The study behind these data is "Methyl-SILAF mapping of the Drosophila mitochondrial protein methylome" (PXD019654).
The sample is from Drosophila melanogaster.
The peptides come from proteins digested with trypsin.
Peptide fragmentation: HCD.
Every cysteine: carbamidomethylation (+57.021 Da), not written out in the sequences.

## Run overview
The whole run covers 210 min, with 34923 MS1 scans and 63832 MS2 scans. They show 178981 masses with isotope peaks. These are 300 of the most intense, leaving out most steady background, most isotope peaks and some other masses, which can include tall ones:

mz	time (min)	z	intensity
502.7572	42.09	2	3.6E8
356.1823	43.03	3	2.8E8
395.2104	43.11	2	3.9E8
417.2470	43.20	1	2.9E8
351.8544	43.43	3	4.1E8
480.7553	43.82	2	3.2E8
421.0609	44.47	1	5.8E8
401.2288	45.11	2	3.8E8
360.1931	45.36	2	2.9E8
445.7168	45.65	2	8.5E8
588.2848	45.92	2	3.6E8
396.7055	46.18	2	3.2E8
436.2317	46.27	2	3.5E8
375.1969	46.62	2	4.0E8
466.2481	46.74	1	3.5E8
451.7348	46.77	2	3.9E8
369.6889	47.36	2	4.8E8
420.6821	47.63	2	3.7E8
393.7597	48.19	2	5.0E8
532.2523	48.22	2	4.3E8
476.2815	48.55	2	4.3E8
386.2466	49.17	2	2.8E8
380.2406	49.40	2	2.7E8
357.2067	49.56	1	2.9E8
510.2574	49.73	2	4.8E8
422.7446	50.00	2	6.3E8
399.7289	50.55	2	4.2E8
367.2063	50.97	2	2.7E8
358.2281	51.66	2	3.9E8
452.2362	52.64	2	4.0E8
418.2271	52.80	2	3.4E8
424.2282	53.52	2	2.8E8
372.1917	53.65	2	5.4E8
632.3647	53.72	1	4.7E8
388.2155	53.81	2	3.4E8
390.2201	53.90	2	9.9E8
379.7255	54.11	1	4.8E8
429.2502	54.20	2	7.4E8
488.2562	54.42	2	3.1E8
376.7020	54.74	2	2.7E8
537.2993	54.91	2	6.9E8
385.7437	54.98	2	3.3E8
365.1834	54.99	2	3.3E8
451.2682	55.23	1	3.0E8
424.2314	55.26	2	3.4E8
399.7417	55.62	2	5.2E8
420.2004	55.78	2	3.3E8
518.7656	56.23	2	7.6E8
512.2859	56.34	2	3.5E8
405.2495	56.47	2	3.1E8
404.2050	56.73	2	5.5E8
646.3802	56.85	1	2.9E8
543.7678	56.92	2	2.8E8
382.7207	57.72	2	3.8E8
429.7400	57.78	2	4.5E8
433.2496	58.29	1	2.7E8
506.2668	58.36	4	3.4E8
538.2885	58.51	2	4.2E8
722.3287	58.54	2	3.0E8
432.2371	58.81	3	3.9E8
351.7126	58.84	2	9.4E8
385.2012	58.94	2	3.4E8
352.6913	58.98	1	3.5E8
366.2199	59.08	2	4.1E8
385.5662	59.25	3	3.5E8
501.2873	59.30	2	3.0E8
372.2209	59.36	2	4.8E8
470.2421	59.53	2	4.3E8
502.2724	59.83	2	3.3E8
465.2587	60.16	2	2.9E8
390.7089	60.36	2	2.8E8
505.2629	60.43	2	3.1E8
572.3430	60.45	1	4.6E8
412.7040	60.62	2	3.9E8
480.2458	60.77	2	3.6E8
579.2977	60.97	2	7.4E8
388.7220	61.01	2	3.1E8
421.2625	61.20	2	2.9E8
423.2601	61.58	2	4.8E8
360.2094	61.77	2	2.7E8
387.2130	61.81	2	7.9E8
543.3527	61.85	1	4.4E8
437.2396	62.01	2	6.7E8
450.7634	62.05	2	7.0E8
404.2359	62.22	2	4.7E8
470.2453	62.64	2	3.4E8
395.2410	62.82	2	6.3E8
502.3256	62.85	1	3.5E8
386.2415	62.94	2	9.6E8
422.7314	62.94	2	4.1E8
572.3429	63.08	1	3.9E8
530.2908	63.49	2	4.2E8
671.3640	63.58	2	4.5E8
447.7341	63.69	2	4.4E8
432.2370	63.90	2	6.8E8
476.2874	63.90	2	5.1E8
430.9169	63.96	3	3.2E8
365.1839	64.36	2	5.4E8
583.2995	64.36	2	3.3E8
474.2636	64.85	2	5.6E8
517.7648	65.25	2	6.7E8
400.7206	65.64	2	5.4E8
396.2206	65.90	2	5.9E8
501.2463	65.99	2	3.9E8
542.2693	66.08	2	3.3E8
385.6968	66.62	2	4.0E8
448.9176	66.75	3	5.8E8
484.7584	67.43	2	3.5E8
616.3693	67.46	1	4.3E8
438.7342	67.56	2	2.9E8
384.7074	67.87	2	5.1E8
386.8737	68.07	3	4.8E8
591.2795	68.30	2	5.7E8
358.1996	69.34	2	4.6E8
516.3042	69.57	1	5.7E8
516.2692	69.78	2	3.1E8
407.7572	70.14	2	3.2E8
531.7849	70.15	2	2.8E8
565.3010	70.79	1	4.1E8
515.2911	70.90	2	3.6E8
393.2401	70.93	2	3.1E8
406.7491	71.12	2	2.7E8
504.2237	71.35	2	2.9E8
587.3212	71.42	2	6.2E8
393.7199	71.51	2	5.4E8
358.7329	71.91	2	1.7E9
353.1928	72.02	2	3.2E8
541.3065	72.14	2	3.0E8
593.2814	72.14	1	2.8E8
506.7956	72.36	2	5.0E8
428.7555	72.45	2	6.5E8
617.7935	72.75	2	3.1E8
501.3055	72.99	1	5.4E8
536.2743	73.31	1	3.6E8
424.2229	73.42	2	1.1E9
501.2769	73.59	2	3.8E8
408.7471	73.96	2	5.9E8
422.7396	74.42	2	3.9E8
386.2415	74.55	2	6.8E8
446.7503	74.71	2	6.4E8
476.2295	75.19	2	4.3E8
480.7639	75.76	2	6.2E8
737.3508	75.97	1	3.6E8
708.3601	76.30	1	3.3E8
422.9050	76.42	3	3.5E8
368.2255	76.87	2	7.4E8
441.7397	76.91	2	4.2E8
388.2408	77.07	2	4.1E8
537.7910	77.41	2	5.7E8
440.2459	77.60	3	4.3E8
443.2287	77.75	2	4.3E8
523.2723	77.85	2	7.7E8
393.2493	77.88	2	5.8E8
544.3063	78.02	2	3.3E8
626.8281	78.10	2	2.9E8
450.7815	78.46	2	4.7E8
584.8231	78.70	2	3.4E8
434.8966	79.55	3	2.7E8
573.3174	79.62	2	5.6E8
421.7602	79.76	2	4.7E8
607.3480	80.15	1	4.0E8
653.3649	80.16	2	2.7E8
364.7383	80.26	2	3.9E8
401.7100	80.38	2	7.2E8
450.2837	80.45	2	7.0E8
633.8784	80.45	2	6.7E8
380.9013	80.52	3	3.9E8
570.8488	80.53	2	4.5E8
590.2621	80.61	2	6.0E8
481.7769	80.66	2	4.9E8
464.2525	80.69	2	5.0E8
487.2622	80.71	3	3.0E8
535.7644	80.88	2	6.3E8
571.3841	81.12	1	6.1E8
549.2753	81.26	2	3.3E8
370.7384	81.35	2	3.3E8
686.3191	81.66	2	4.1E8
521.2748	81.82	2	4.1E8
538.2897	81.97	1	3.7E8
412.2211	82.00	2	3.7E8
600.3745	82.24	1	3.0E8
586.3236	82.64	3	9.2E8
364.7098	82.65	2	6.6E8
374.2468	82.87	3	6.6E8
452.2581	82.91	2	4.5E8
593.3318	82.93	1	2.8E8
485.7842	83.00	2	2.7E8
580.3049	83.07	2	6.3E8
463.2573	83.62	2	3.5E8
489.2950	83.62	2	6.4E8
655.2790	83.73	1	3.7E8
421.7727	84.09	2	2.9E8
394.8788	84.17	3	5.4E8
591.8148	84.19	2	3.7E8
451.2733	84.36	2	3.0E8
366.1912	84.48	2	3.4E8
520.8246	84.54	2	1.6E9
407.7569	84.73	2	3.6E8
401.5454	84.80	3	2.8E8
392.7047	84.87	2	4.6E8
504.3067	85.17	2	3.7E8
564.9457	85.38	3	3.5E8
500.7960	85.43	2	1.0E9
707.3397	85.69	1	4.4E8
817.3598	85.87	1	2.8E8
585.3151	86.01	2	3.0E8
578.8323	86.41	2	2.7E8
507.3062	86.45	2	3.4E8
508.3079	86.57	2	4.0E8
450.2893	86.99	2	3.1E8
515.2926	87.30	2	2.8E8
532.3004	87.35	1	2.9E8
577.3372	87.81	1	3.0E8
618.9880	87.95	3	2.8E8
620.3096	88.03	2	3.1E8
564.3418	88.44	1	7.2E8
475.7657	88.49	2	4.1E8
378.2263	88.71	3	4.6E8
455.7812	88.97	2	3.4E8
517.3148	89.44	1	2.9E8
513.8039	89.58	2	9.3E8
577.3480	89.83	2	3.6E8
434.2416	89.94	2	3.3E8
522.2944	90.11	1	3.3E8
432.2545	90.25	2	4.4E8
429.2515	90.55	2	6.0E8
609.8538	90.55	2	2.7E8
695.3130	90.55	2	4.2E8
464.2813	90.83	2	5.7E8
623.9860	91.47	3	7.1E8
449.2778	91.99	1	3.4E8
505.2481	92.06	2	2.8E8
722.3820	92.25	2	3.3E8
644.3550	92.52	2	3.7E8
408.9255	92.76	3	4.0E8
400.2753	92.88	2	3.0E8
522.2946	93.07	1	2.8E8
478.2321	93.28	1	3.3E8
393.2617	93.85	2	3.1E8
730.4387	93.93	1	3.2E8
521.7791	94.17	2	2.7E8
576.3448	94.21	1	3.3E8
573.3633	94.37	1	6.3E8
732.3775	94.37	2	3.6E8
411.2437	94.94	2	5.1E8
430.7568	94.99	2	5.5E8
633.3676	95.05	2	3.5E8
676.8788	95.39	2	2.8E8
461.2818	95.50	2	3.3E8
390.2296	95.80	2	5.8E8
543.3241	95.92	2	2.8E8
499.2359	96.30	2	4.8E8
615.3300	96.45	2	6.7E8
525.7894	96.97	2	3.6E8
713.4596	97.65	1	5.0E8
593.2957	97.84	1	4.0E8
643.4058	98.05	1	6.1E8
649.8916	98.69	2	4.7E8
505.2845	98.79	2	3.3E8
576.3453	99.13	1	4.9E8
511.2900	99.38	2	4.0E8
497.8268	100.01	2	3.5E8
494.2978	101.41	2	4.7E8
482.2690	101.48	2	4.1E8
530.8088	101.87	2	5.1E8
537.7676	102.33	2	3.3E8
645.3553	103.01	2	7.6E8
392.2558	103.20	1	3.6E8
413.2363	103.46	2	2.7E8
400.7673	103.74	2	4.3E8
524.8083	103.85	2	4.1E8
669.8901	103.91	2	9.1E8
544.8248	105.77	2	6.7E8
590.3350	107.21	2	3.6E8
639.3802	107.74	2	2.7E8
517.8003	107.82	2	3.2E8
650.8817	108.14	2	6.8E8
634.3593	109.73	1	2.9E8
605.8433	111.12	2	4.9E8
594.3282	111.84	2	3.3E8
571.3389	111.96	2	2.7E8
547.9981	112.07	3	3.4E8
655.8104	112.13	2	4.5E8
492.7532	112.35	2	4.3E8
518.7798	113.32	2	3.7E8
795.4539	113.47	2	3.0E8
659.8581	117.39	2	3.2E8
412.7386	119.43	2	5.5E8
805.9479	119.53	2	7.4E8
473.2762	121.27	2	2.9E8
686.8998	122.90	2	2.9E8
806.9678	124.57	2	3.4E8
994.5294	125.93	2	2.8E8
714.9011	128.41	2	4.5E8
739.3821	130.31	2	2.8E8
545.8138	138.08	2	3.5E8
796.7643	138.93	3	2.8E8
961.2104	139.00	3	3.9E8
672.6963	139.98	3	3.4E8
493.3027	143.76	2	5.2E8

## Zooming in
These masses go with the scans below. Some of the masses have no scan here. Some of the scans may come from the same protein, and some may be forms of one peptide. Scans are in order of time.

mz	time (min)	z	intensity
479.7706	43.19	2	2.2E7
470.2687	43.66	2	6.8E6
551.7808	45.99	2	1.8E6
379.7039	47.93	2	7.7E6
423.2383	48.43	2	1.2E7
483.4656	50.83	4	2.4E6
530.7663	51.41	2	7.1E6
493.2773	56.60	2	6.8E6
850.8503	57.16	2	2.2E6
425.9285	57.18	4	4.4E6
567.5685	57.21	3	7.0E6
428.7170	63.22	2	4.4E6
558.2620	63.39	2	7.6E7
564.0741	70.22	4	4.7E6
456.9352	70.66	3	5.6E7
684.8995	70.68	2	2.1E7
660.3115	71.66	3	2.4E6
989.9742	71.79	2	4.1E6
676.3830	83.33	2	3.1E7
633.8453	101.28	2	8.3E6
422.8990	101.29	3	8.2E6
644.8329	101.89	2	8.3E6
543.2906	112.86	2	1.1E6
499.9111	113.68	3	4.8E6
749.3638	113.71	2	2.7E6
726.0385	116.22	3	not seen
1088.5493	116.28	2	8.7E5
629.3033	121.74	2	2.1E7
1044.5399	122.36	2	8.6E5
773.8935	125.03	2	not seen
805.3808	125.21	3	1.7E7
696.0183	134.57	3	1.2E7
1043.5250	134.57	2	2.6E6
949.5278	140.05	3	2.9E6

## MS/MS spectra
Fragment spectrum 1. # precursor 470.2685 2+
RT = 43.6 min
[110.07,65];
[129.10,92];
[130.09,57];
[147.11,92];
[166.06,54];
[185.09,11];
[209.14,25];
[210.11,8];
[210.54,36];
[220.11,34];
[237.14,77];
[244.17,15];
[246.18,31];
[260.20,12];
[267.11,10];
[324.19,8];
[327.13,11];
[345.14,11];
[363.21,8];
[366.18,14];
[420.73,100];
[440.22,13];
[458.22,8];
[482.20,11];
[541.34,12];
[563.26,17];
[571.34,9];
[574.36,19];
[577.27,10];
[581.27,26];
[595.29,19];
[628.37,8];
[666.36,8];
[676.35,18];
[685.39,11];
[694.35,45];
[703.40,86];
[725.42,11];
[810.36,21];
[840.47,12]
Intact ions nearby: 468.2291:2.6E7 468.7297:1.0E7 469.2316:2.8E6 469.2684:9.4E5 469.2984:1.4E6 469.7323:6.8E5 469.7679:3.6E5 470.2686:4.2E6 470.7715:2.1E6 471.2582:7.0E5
Matched peaks: 110.07 = H immonium; 129.10 = y1-H2O+; 130.09 = y1-NH3+; 147.11 = y1+; 209.14 = a2+; 237.14 = b2+; 246.18 = y2+; 267.11 = HE internal; 327.13 = ENT-H2O internal; 345.14 = ENT internal; 366.18 = b3+; 420.73 = y7++; 458.22 = ENTL internal; 482.20 = HENT internal; 563.26 = b5-H2O+; 574.36 = y5+; 581.27 = b5+; 666.36 = a6+; 676.35 = b6-H2O+; 685.39 = y6-H2O+; 694.35 = b6+; 703.40 = y6+; 840.47 = y7+
Proposed peptides:
1. VHENTLVK	99%

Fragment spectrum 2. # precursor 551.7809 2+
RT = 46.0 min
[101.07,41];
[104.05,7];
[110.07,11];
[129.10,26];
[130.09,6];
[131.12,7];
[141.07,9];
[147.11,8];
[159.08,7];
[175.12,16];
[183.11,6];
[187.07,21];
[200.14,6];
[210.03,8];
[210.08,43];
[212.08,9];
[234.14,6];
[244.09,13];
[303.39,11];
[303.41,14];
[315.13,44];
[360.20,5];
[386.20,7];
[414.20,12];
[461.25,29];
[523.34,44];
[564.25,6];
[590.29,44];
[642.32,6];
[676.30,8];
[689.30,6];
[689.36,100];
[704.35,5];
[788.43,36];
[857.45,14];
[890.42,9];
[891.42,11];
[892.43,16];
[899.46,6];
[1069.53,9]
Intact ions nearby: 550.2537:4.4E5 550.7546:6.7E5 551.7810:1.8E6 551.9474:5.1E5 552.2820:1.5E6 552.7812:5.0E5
Matched peaks: 101.07 = Q immonium; 159.08 = a2+; 175.12 = y1+; 187.07 = b2+; 244.09 = DQ internal; 315.13 = b3+; 360.20 = y3+; 386.20 = y7-NH3++; 414.20 = b4+; 461.25 = y4+; 590.29 = y5+; 689.36 = y6+; 788.43 = y7+; 899.46 = y8-NH3+
Proposed peptides:
1. ADQVVETNAR	99%

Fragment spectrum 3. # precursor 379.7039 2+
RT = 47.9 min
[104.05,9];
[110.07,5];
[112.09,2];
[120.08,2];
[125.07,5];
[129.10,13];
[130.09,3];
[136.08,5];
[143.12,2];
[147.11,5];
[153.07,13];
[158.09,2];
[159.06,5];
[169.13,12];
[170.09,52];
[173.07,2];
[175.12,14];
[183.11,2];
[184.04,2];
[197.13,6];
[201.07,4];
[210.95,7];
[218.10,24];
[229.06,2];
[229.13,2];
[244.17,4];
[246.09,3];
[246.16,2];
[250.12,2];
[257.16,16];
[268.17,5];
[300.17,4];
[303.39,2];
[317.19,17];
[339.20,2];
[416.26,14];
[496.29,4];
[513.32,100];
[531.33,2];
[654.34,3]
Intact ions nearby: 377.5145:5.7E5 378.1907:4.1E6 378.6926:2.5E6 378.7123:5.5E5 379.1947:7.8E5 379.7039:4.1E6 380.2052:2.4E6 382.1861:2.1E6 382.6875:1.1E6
Matched peaks: 104.05 = M immonium; 112.09 = R-NH3 immonium; 158.09 = y1-NH3+; 169.13 = PV-CO internal; 175.12 = y1+; 197.13 = PV internal; 218.10 = a2+; 229.06 = b2-NH3+; 229.13 = y2-NH3+; 246.09 = b2+; 246.16 = y2+; 257.16 = y5++; 268.17 = PVA internal; 300.17 = y3-NH3+; 317.19 = y3+; 339.20 = PVAA internal; 416.26 = y4+; 496.29 = y5-NH3+; 513.32 = y5+
Proposed peptides:
1. NMPVAAR	99%

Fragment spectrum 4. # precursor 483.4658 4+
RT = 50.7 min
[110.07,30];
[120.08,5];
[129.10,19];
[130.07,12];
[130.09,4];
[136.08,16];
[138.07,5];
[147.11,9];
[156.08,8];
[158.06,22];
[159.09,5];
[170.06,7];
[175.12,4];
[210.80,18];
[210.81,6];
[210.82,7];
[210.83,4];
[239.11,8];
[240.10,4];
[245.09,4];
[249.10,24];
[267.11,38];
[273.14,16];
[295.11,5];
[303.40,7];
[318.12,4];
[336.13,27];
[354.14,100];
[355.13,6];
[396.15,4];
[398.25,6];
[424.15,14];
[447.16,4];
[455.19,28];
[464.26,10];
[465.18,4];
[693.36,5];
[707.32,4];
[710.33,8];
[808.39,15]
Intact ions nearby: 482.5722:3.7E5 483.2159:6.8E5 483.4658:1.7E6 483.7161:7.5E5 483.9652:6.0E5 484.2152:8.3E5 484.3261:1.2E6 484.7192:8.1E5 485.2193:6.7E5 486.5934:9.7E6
Matched peaks: 110.07 = H immonium; 129.10 = y1-H2O+; 130.09 = y1-NH3+; 136.08 = Y immonium; 147.11 = y1+; 159.09 = W immonium
Proposed peptides:
1. TKNWPYCDGSHGEHNK with an M+1 precursor	30%
2. something unlisted	70%

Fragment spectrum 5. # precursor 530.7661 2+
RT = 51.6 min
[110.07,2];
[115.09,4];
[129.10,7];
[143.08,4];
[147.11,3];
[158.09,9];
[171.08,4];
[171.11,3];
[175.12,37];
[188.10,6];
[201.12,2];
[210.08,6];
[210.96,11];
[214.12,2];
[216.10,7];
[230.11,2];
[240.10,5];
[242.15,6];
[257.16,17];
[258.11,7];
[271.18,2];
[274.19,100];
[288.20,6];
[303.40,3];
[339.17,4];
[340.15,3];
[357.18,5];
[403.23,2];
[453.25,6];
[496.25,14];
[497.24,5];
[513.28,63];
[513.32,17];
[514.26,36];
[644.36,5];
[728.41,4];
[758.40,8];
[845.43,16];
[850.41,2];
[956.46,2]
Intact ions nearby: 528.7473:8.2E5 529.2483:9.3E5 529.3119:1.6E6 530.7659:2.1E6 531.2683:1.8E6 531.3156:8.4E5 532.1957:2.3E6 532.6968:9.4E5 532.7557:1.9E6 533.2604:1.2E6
Against scan 3, this peptide measures about 302.12 Da heavier. The peaks in common include scan 3's y1+, y5+ and y5++.
Matched peaks: 158.09 = y1-NH3+; 175.12 = y1+; 188.10 = a2+; 216.10 = b2+; 242.15 = VAA internal; 257.16 = y5++; 513.32 = y5+; 644.36 = y6+; 758.40 = y7+; 845.43 = y8+
Proposed peptides:
1. NTSNMPVAAR	99%

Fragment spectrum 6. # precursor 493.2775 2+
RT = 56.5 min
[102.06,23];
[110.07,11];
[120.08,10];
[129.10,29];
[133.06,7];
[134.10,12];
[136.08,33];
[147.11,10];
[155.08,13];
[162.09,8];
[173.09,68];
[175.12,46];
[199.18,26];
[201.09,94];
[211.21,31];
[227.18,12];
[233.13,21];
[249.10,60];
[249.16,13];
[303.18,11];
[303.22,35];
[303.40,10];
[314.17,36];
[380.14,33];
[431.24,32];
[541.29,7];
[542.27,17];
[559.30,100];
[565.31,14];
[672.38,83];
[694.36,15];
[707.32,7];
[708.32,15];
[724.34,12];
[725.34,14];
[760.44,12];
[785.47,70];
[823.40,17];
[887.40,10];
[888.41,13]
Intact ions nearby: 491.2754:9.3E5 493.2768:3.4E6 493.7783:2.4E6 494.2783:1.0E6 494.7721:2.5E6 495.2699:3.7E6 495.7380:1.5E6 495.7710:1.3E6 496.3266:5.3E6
Matched peaks: 102.06 = E immonium; 173.09 = a2+; 175.12 = y1+; 199.18 = LL-CO internal; 201.09 = b2+; 227.18 = LL internal; 303.18 = y2+; 314.17 = b3+; 431.24 = y3+; 541.29 = y4-H2O+; 542.27 = y4-NH3+; 559.30 = y4+; 672.38 = y5+; 785.47 = y6+
Proposed peptides:
1. AELLQQQR	99%

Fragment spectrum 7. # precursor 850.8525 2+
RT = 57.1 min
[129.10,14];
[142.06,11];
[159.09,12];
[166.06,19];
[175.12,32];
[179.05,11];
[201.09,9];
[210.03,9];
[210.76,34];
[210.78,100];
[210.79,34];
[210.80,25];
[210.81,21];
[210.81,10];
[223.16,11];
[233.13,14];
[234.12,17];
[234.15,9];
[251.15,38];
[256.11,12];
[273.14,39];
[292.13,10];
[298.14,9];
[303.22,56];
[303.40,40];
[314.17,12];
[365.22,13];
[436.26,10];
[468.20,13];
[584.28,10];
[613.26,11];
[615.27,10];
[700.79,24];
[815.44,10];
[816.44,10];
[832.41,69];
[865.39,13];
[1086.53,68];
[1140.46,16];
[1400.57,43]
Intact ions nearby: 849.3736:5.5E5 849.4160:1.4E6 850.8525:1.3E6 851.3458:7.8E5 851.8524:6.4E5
Matched peaks: 129.10 = y1-H2O+; 159.09 = W immonium; 273.14 = a2+; 584.28 = y5+; 700.79 = y12++; 865.39 = y8+; 1140.46 = y10+; 1400.57 = y12+
Proposed peptides:
1. NWPYCDGSHGEHNK	85%
2. something unlisted	15%

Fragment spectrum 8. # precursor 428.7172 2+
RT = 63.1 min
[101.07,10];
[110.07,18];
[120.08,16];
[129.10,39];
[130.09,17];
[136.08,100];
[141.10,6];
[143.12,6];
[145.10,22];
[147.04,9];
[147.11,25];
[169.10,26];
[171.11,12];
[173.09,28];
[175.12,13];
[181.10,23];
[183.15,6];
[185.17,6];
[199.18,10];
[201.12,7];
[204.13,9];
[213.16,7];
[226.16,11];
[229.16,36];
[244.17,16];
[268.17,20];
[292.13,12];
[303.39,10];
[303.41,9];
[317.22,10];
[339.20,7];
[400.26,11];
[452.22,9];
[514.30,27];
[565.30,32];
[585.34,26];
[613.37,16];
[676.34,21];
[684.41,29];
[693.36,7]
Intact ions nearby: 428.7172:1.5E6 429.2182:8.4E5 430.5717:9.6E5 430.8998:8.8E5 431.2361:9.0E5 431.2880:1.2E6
Matched peaks: 101.07 = Q immonium; 129.10 = y1-H2O+; 130.09 = y1-NH3+; 136.08 = Y immonium; 147.11 = y1+; 292.13 = b2+; 452.22 = y4+; 565.30 = y5+; 676.34 = y6-NH3+; 693.36 = y6+
Proposed peptides:
1. YQLSSMK	98%

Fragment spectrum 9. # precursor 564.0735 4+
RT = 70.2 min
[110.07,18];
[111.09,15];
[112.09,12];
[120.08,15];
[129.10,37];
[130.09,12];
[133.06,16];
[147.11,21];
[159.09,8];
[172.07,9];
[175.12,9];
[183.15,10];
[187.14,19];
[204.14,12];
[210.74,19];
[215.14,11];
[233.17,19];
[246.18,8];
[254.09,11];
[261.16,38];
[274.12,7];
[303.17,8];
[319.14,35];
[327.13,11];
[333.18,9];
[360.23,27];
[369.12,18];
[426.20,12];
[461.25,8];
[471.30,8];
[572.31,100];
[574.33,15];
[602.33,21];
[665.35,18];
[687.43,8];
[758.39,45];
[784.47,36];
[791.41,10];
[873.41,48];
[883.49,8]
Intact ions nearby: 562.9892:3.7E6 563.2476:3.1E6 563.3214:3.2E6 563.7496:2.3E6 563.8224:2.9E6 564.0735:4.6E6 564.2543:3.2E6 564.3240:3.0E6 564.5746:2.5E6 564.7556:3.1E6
Matched peaks: 110.07 = H immonium; 175.12 = y1+; 461.25 = y4+; 574.33 = y5+; 602.33 = y11++; 687.43 = y6+; 784.47 = y7+; 791.41 = b7-NH3+
Proposed peptides:
1. QPRPVTEKLPANHPLLTGQR with an M+1 precursor	90%

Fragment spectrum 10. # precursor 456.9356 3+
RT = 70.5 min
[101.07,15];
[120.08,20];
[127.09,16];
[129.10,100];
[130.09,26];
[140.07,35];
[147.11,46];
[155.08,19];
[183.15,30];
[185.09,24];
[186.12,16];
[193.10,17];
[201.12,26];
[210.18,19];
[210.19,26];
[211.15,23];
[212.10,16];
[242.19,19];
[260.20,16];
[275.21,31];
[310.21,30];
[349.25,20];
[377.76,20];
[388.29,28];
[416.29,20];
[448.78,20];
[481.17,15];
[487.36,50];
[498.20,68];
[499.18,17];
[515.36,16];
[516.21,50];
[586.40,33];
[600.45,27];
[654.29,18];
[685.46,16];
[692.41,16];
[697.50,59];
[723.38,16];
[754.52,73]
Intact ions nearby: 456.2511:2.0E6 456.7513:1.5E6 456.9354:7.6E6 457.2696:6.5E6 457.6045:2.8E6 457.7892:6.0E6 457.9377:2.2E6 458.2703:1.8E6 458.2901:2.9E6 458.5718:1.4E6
Matched peaks: 101.07 = a1+; 127.09 = GP-CO internal; 129.10 = y1-H2O+; 130.09 = y1-NH3+; 147.11 = y1+; 155.08 = GP internal; 183.15 = PI-CO internal; 211.15 = PI internal; 212.10 = b2-H2O+; 242.19 = IK internal; 275.21 = y2+; 310.21 = PIV internal; 349.25 = y6++; 377.76 = y7++; 388.29 = y3+; 487.36 = y4+; 498.20 = b5-H2O+; 499.18 = b5-NH3+; 516.21 = b5+; 600.45 = y5+; 654.29 = b7-H2O+; 697.50 = y6+; 754.52 = y7+
Proposed peptides:
1. QTGDNVGPIVIKK	99%

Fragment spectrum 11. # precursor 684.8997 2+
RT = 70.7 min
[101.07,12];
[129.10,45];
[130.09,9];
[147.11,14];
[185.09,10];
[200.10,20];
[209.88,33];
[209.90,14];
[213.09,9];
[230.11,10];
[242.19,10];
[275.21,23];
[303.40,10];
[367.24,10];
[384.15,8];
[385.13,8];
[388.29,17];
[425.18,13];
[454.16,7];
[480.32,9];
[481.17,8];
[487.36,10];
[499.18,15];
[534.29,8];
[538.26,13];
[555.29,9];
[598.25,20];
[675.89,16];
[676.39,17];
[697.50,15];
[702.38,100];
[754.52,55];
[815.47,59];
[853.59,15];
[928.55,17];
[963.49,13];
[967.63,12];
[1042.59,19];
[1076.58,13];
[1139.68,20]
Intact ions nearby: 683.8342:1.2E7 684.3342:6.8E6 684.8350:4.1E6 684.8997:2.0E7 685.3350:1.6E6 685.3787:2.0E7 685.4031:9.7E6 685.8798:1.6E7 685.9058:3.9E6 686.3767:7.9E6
Same neutral mass as scan 10, in a different charge state and at about the same time. The peaks in common include scan 10's y1+, y2+, y3+, y4+, y6+ and y7+.
Matched peaks: 101.07 = a1+; 129.10 = y1-H2O+; 130.09 = y1-NH3+; 147.11 = y1+; 213.09 = b2-NH3+; 230.11 = b2+; 242.19 = IK internal; 275.21 = y2+; 367.24 = VGPI internal; 384.15 = b4-H2O+; 385.13 = b4-NH3+; 388.29 = y3+; 487.36 = y4+; 499.18 = b5-NH3+; 598.25 = b6-NH3+; 675.89 = p-H2O++; 676.39 = p-NH3++; 697.50 = y6+; 754.52 = y7+; 853.59 = y8+; 963.49 = b10-H2O+; 967.63 = y9+; 1076.58 = b11-H2O+; 1139.68 = y11+
Proposed peptides:
1. QTGDNVGPIVIKK	99%
Probably co-isolated: GAAQNIIPASTGAAK/2 at m/z 685.38, with 200.10 = b3+; 534.29 = y6+; 555.29 = b6+; 702.38 = y8+; 815.47 = y9+; 928.55 = y10+; 1042.59 = y11+

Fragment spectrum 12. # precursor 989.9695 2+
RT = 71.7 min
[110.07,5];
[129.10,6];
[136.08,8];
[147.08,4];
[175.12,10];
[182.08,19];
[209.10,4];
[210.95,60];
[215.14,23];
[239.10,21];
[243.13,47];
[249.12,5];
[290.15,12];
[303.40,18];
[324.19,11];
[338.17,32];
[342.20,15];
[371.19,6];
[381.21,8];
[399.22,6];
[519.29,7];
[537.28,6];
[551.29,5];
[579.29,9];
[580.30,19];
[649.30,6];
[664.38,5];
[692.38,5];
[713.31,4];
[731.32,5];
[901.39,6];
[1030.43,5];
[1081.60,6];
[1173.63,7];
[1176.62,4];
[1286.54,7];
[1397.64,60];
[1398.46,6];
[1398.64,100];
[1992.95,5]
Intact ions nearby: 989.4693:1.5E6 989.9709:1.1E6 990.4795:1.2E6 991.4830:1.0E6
Matched peaks: 110.07 = H immonium; 175.12 = y1+; 215.14 = a2+; 243.13 = b2+; 290.15 = y2+; 371.19 = b3+; 551.29 = a5+; 579.29 = b5+; 580.30 = b5+ isotope; 649.30 = y5+; 664.38 = a6+; 692.38 = b6+; 901.39 = y7+; 1030.43 = y8+; 1286.54 = y10+
Proposed peptides:
1. LEQAHLQQEHDMLDDR with an M+1 precursor	90%

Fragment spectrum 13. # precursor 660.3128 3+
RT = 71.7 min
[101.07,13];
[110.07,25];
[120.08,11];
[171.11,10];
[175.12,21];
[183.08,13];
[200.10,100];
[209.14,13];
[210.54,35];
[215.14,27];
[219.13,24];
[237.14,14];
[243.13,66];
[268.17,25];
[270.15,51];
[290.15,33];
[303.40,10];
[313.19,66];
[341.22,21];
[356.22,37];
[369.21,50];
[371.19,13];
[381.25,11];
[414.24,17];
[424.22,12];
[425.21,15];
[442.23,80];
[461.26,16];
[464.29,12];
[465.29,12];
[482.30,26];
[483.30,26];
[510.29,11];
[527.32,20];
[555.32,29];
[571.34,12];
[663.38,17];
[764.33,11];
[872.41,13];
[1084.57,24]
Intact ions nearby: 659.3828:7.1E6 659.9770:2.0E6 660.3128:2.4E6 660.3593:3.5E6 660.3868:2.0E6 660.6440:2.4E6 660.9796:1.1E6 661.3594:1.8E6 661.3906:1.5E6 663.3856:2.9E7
Matched peaks: 101.07 = Q immonium; 110.07 = H immonium; 175.12 = y1+; 215.14 = a2+; 243.13 = b2+; 290.15 = y2+; 371.19 = b3+; 414.24 = a4+; 424.22 = b4-H2O+; 425.21 = b4-NH3+; 442.23 = b4+; 764.33 = y6+
Proposed peptides:
1. LEQAHLQQEHDMLDDR with an M+1 precursor	75%
2. something unlisted	25%

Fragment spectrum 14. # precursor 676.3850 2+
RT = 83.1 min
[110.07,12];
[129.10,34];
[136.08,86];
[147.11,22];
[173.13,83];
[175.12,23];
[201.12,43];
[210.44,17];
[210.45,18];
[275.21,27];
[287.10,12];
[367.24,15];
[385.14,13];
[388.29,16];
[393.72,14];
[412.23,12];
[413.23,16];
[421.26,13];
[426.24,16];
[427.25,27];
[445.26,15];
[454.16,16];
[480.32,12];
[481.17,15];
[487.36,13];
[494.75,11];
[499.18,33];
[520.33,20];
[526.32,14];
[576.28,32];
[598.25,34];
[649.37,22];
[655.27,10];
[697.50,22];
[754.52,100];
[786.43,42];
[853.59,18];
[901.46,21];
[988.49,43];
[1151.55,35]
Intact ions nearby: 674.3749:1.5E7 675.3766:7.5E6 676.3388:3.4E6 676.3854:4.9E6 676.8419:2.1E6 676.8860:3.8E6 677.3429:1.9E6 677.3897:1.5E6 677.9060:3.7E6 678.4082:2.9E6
Compared with scan 11, this peptide measures about 17.03 Da lighter. The peaks in common include that scan's y1+, y2+, y3+, y4+, y6+, y7+ and y8+.
Matched peaks: 129.10 = y1-H2O+; 147.11 = y1+; 275.21 = y2+; 287.10 = GDN internal; 367.24 = VGPI internal; 385.14 = b4+; 388.29 = y3+; 481.17 = b5-H2O+; 487.36 = y4+; 499.18 = b5+; 598.25 = b6+; 655.27 = b7+; 697.50 = y6+; 754.52 = y7+; 853.59 = y8+
Proposed peptides:
1. [-17.0265]-QTGDNVGPIVIKK	99%

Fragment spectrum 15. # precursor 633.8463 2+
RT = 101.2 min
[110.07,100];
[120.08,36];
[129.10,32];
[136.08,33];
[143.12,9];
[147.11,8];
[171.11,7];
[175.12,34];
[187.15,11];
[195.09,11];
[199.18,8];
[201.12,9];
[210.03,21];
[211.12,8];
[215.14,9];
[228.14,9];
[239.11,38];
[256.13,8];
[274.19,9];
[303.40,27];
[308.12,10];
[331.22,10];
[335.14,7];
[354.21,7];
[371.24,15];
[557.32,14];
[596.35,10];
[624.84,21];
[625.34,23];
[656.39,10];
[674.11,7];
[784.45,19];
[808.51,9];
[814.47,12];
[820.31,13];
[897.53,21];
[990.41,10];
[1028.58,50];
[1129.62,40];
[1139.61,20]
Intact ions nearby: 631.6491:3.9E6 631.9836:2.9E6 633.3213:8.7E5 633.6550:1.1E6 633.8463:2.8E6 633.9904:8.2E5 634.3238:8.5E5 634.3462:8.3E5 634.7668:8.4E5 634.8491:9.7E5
Matched peaks: 110.07 = H immonium; 175.12 = y1+; 211.12 = a2+; 228.14 = QV internal; 239.11 = b2+; 274.19 = y2+; 354.21 = y3-NH3+; 371.24 = y3+; 557.32 = y4+; 624.84 = p-H2O++; 625.34 = p-H2O++ isotope; 656.39 = y5+; 784.45 = y6+; 897.53 = y7+; 1028.58 = y8+; 1129.62 = y9+
Proposed peptides:
1. HTMLQVWPVR	99%

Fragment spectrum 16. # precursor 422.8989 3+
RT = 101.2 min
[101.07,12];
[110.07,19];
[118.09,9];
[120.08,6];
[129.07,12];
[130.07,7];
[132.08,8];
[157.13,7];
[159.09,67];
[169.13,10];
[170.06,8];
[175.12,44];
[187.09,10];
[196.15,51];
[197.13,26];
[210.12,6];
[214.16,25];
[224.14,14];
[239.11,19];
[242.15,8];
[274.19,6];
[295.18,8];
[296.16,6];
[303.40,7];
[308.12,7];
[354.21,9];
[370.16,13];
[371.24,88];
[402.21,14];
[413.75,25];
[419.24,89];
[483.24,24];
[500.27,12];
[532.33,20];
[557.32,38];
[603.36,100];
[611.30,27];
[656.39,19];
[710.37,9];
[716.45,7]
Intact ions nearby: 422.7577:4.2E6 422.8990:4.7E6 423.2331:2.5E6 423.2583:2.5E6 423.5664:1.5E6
The same neutral mass as scan 15, at another charge and at about the same time. The peaks in common include that scan's b2+, y1+, y2+, y3+, y4+ and y5+.
Matched peaks: 101.07 = Q immonium; 110.07 = H immonium; 159.09 = W immonium; 169.13 = PV-CO internal; 175.12 = y1+; 197.13 = PV internal; 239.11 = b2+; 274.19 = y2+; 354.21 = y3-NH3+; 370.16 = b3+; 371.24 = y3+; 483.24 = b4+; 557.32 = y4+; 611.30 = b5+; 656.39 = y5+; 710.37 = b6+
Proposed peptides:
1. HTMLQVWPVR	99%
Probably co-isolated: QIALPFR/2 at m/z 422.76, with 242.15 = b2+; 419.24 = y3+; 532.33 = y4+; 603.36 = y5+; 716.45 = y6+

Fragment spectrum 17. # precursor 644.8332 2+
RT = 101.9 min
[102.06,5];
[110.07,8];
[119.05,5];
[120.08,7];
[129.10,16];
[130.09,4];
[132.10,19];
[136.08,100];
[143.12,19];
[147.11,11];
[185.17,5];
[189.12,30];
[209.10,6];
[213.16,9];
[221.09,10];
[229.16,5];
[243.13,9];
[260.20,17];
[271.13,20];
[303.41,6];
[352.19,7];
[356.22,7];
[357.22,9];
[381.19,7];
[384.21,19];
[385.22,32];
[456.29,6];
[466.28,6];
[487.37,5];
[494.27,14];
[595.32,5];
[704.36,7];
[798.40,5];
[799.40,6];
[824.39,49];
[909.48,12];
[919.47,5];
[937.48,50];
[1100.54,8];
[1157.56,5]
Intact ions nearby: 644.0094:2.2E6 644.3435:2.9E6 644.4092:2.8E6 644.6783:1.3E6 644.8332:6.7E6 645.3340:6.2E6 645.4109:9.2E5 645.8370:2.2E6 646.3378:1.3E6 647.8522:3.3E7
Matched peaks: 110.07 = H immonium; 129.10 = a2+; 132.10 = y1+; 136.08 = Y immonium; 189.12 = y2+; 221.09 = YG internal; 352.19 = y3+; 381.19 = b4+; 466.28 = a5+; 494.27 = b5+; 595.32 = b6+; 824.39 = b9+; 909.48 = a10+; 919.47 = b10-H2O+; 937.48 = b10+; 1100.54 = b11+; 1157.56 = b12+
Proposed peptides:
1. VGSHITGGDLYGL	99%

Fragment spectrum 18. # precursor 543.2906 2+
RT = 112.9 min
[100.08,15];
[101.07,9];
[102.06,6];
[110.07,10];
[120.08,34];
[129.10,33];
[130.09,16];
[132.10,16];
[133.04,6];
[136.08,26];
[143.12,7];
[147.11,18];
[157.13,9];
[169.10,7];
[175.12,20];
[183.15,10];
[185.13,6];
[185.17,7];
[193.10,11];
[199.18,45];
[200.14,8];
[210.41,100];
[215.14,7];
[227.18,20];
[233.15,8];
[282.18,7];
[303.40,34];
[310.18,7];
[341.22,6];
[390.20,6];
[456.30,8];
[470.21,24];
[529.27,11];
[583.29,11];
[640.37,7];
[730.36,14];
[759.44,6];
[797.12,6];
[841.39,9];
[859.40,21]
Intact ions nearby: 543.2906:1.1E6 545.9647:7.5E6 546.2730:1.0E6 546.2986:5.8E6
Matched peaks: 102.06 = E immonium; 120.08 = F immonium; 129.10 = y1-H2O+; 130.09 = y1-NH3+; 133.04 = C(cam) immonium; 136.08 = Y immonium; 147.11 = y1+; 199.18 = a2+; 227.18 = b2+; 310.18 = y2+; 390.20 = LEF internal; 470.21 = y3+; 583.29 = y4+; 730.36 = y5+; 841.39 = y6-H2O+; 859.40 = y6+
Proposed peptides:
1. LLEFICYK	99%

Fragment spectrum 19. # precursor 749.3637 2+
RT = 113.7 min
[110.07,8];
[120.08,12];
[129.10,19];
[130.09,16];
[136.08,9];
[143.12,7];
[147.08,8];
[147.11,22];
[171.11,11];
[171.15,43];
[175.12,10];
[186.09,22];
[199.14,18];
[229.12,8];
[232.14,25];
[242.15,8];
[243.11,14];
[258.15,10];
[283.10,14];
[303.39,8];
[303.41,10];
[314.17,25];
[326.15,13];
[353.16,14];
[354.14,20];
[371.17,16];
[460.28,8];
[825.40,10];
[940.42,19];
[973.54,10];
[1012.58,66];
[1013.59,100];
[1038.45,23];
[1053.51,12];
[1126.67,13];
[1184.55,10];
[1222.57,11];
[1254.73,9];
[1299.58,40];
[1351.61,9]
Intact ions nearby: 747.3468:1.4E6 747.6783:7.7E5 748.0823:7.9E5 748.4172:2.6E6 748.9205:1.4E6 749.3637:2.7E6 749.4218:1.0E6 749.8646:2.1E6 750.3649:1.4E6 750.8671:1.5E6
Matched peaks: 129.10 = y1-H2O+; 130.09 = y1-NH3+; 147.11 = y1+; 171.15 = a2+; 199.14 = b2+; 258.15 = y2-H2O+; 314.17 = b3+; 460.28 = y4+; 940.42 = y8+; 1038.45 = b9+; 1053.51 = y9+; 1184.55 = y10+; 1222.57 = b11+; 1299.58 = y11+; 1351.61 = b12+
Proposed peptides:
1. VVDMIDVEDIAEK plus a sodium ion in place of a proton (+21.982 Da), site not determined	90%

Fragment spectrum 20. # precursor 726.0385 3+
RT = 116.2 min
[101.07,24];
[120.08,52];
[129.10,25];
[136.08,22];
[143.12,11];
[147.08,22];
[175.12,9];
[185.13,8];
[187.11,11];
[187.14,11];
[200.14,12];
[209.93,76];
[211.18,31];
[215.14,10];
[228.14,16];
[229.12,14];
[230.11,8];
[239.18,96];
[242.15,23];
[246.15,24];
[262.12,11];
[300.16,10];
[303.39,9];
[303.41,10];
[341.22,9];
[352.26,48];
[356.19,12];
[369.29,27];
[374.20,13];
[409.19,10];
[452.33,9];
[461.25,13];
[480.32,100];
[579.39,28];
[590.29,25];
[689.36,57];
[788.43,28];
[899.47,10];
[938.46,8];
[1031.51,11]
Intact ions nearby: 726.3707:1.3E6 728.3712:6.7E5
Matched peaks: 101.07 = a1+; 120.08 = F immonium; 175.12 = y1+; 230.11 = b2+; 461.25 = y4+; 590.29 = y5+; 689.36 = y6+; 788.43 = y7+; 899.47 = y8-NH3+; 1031.51 = y9+
Proposed peptides:
1. QTLQQAQQFADQVVETNAR with an M+1 precursor	90%

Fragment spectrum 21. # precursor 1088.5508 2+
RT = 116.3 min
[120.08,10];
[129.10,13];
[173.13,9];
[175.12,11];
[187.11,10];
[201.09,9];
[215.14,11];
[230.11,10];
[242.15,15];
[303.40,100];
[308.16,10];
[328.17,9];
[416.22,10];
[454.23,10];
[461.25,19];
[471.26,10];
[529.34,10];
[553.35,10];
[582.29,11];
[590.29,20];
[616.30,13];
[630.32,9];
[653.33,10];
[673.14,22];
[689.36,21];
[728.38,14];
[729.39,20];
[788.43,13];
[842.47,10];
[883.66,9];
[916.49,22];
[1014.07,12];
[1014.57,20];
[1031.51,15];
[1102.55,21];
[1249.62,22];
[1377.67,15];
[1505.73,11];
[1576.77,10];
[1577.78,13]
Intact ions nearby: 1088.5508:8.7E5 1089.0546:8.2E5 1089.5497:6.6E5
Matched peaks: 120.08 = F immonium; 175.12 = y1+; 215.14 = TL internal; 230.11 = b2+; 242.15 = LQ internal; 454.23 = b4-NH3+; 461.25 = y4+; 471.26 = b4+; 582.29 = b5-NH3+; 590.29 = y5+; 616.30 = y11-H2O++; 653.33 = b6-NH3+; 689.36 = y6+; 788.43 = y7+; 916.49 = y8+; 1031.51 = y9+; 1102.55 = y10+; 1249.62 = y11+; 1377.67 = y12+; 1505.73 = y13+; 1576.77 = y14+; 1577.78 = y14+ isotope
Proposed peptides:
1. QTLQQAQQFADQVVETNAR with an M+1 precursor	99%

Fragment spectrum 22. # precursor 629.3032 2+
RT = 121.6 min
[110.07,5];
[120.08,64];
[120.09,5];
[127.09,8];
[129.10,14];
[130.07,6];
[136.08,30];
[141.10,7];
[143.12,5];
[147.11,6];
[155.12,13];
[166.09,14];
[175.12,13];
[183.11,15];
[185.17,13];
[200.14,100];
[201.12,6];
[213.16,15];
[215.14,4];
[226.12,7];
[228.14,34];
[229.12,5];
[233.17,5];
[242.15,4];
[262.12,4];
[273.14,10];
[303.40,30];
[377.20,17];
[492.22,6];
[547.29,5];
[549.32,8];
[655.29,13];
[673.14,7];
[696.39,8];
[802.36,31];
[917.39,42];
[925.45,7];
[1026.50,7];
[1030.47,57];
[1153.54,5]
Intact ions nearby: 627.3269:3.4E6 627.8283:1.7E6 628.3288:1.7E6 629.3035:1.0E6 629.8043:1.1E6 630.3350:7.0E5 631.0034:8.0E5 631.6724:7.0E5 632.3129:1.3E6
Matched peaks: 120.08 = F immonium; 136.08 = Y immonium; 175.12 = y1+; 200.14 = a2+; 201.12 = ID-CO internal; 228.14 = b2+; 229.12 = ID internal; 377.20 = y3+; 492.22 = y4+; 655.29 = y5+; 802.36 = y6+; 917.39 = y7+; 1030.47 = y8+
Proposed peptides:
1. NIIDFYDMAR	99%

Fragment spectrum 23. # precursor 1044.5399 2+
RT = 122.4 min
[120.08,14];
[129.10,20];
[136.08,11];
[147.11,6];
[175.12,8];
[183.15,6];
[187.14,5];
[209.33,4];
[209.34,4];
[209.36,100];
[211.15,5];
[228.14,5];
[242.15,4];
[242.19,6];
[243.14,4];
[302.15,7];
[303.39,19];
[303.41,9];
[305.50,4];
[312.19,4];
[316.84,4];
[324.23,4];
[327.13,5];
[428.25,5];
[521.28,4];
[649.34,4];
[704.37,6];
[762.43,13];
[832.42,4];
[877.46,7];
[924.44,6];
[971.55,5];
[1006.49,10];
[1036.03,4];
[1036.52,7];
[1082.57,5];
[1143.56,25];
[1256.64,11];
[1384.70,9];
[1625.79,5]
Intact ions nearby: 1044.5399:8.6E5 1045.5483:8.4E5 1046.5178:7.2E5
Matched peaks: 120.08 = F immonium; 175.12 = y1+; 242.19 = b2+; 428.25 = b4+; 521.28 = y4+; 649.34 = y5+; 704.37 = b6+; 762.43 = y6+; 832.42 = b7+; 877.46 = y7+; 1006.49 = y8+; 1036.03 = p-NH3++; 1082.57 = b9+; 1143.56 = y9+; 1256.64 = y10+; 1384.70 = y11+
Proposed peptides:
1. IKADFEQLHEDLQQAFR	90%

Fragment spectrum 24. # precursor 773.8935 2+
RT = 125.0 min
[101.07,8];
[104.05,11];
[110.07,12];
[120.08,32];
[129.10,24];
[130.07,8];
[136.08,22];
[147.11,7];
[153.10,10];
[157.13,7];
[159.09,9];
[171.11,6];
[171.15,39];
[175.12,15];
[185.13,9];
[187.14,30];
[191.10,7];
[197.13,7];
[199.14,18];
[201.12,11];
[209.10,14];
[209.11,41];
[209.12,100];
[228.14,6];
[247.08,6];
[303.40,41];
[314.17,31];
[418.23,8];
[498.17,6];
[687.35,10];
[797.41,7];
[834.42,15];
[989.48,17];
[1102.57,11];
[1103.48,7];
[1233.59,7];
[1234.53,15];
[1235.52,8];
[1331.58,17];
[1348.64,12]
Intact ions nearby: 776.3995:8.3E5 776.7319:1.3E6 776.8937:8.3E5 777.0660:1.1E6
Against scan 19, this peptide measures about 49.06 Da heavier. The peaks in common include that scan's b2+ and b3+. Moved by the same mass: scan 19's y8+ to 989.48 (y9+ here), y9+ to 1102.57 (y10+ here), y11+ to 1348.64 (y12+ here).
Matched peaks: 104.05 = M immonium; 171.15 = a2+; 199.14 = b2+; 201.12 = y2-NH3+; 314.17 = b3+; 418.23 = y4+; 989.48 = y9+; 1102.57 = y10+; 1348.64 = y12+
Proposed peptides:
1. VVDMIDVEDIAEKA	85%
2. something unlisted	15%

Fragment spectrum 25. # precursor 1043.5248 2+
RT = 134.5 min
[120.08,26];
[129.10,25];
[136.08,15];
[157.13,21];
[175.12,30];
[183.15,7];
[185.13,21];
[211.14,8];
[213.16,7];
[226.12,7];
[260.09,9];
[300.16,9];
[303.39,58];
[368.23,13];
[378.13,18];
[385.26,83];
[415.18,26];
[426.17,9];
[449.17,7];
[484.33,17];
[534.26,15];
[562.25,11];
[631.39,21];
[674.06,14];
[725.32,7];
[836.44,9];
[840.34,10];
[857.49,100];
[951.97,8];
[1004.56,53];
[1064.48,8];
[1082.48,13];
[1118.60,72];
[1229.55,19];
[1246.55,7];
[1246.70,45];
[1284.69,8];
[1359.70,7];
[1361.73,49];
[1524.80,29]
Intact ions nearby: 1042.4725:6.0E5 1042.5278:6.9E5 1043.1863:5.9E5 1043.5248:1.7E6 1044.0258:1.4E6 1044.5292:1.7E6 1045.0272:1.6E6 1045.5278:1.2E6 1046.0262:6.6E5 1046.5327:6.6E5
Matched peaks: 120.08 = F immonium; 136.08 = Y immonium; 157.13 = a2+; 175.12 = y1+; 183.15 = PL-CO internal; 185.13 = b2+; 211.14 = PL internal; 300.16 = b3+; 368.23 = y3-NH3+; 378.13 = DDF internal; 385.26 = y3+; 415.18 = b4+; 426.17 = DFY internal; 484.33 = y4+; 534.26 = a5+; 562.25 = b5+; 631.39 = y5+; 725.32 = b6+; 840.34 = b7+; 857.49 = y7+; 1004.56 = y8+; 1064.48 = b9-H2O+; 1082.48 = b9+; 1118.60 = y9+; 1229.55 = b10+; 1246.70 = y10+; 1361.73 = y11+; 1524.80 = y12+
Proposed peptides:
1. ALDDFYDKNFPEFVPLR	99%

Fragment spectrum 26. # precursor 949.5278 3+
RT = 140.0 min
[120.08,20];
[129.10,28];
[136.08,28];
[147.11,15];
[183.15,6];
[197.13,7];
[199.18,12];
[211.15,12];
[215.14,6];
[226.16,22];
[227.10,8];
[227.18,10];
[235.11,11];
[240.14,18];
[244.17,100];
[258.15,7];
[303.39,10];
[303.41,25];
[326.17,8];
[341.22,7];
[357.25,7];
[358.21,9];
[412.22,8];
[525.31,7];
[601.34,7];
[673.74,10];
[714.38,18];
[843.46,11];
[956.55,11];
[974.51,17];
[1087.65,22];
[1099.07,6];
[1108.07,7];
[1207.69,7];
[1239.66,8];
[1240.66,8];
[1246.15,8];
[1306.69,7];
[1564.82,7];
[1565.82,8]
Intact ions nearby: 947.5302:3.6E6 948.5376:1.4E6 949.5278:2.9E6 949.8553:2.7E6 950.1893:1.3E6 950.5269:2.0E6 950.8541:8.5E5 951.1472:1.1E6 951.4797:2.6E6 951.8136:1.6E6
Matched peaks: 120.08 = F immonium; 129.10 = y1-H2O+; 136.08 = Y immonium; 147.11 = y1+; 183.15 = PL-CO internal; 197.13 = LT-H2O internal; 211.15 = PL internal; 215.14 = LT internal; 226.16 = y2-H2O+; 240.14 = b3-H2O+; 244.17 = y2+; 258.15 = b3+; 357.25 = y3+; 974.51 = b9+; 1099.07 = b20-NH3++; 1306.69 = y11+
Proposed peptides:
1. GSIFDGIQRPLKDINELTESIYIPK	90%

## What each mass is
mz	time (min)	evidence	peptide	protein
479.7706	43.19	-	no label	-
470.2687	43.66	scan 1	VHENTLVK	Vha68-2 (or a close relative)
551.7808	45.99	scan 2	ADQVVETNAR	Syx13
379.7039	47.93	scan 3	NMPVAAR	Vha68-2 (or a close relative)
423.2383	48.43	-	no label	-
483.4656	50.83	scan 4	TKNWPYCDGSHGEHNK with an M+1 precursor (only a guess)	Cisd, if the peptide is right
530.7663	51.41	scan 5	NTSNMPVAAR	Vha68-2 (or a close relative)
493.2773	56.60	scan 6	AELLQQQR	Syx13
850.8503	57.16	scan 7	NWPYCDGSHGEHNK	Cisd
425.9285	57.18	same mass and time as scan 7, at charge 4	NWPYCDGSHGEHNK	Cisd
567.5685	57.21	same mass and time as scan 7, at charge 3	NWPYCDGSHGEHNK	Cisd
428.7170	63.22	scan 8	YQLSSMK	Vha68-2 (or a close relative)
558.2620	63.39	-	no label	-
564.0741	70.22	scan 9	QPRPVTEKLPANHPLLTGQR with an M+1 precursor	Vha68-2
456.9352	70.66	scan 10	QTGDNVGPIVIKK	Cisd
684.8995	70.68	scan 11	QTGDNVGPIVIKK	Cisd
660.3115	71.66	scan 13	LEQAHLQQEHDMLDDR with an M+1 precursor (uncertain)	Syx13, if the peptide is right
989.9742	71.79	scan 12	LEQAHLQQEHDMLDDR with an M+1 precursor	Syx13
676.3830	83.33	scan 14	[-17.0265]-QTGDNVGPIVIKK	Cisd
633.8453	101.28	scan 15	HTMLQVWPVR	Vha68-2 (or a close relative)
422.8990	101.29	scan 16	HTMLQVWPVR	Vha68-2 (or a close relative)
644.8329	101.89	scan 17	VGSHITGGDLYGL	Vha68-2
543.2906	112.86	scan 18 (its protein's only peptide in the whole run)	LLEFICYK	EG:103E12.2 (rests on one peptide)
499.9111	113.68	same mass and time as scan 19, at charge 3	VVDMIDVEDIAEK plus a sodium ion in place of a proton (+21.982 Da), site not determined	Cisd
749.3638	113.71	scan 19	VVDMIDVEDIAEK + a sodium ion in place of a proton (+21.982 Da) (site open)	Cisd
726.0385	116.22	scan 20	QTLQQAQQFADQVVETNAR with an M+1 precursor	Syx13
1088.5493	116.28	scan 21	QTLQQAQQFADQVVETNAR with an M+1 precursor	Syx13
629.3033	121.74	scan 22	NIIDFYDMAR	Vha68-2
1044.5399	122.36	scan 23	IKADFEQLHEDLQQAFR	Vha68-2
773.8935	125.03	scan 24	VVDMIDVEDIAEKA	Cisd
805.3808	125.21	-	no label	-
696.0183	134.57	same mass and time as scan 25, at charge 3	ALDDFYDKNFPEFVPLR	Vha68-2
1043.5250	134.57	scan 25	ALDDFYDKNFPEFVPLR	Vha68-2
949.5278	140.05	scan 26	GSIFDGIQRPLKDINELTESIYIPK	Vha68-2

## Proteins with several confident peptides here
- Scans 1, 3, 5, 8, 9, 15, 16, 17, 22, 23, 25 and 26: 11 peptides of V-type proton ATPase catalytic subunit A isoform 2 (Vha68-2, Q27331). These scans cover residues 94-118, 140-160, 200-229, 311-320, 457-473, 540-549, 576-582 and 594-610 of its 614 residues. 5 of the peptides could also come from a close relative.
- Scans 2, 6, 12, 20 and 21: 4 peptides of LD27581p (Syx13, Q9VU45). These scans cover residues 151-193 of its 284 residues. Scan 13 may belong here too.
- Scans 7, 10, 11, 14, 19 and 24: 4 peptides of CDGSH iron-sulfur domain protein (Cisd, Q9VAM6). These scans cover residues 84-97 and 107-133 of its 133 residues. Scan 4 may belong here too.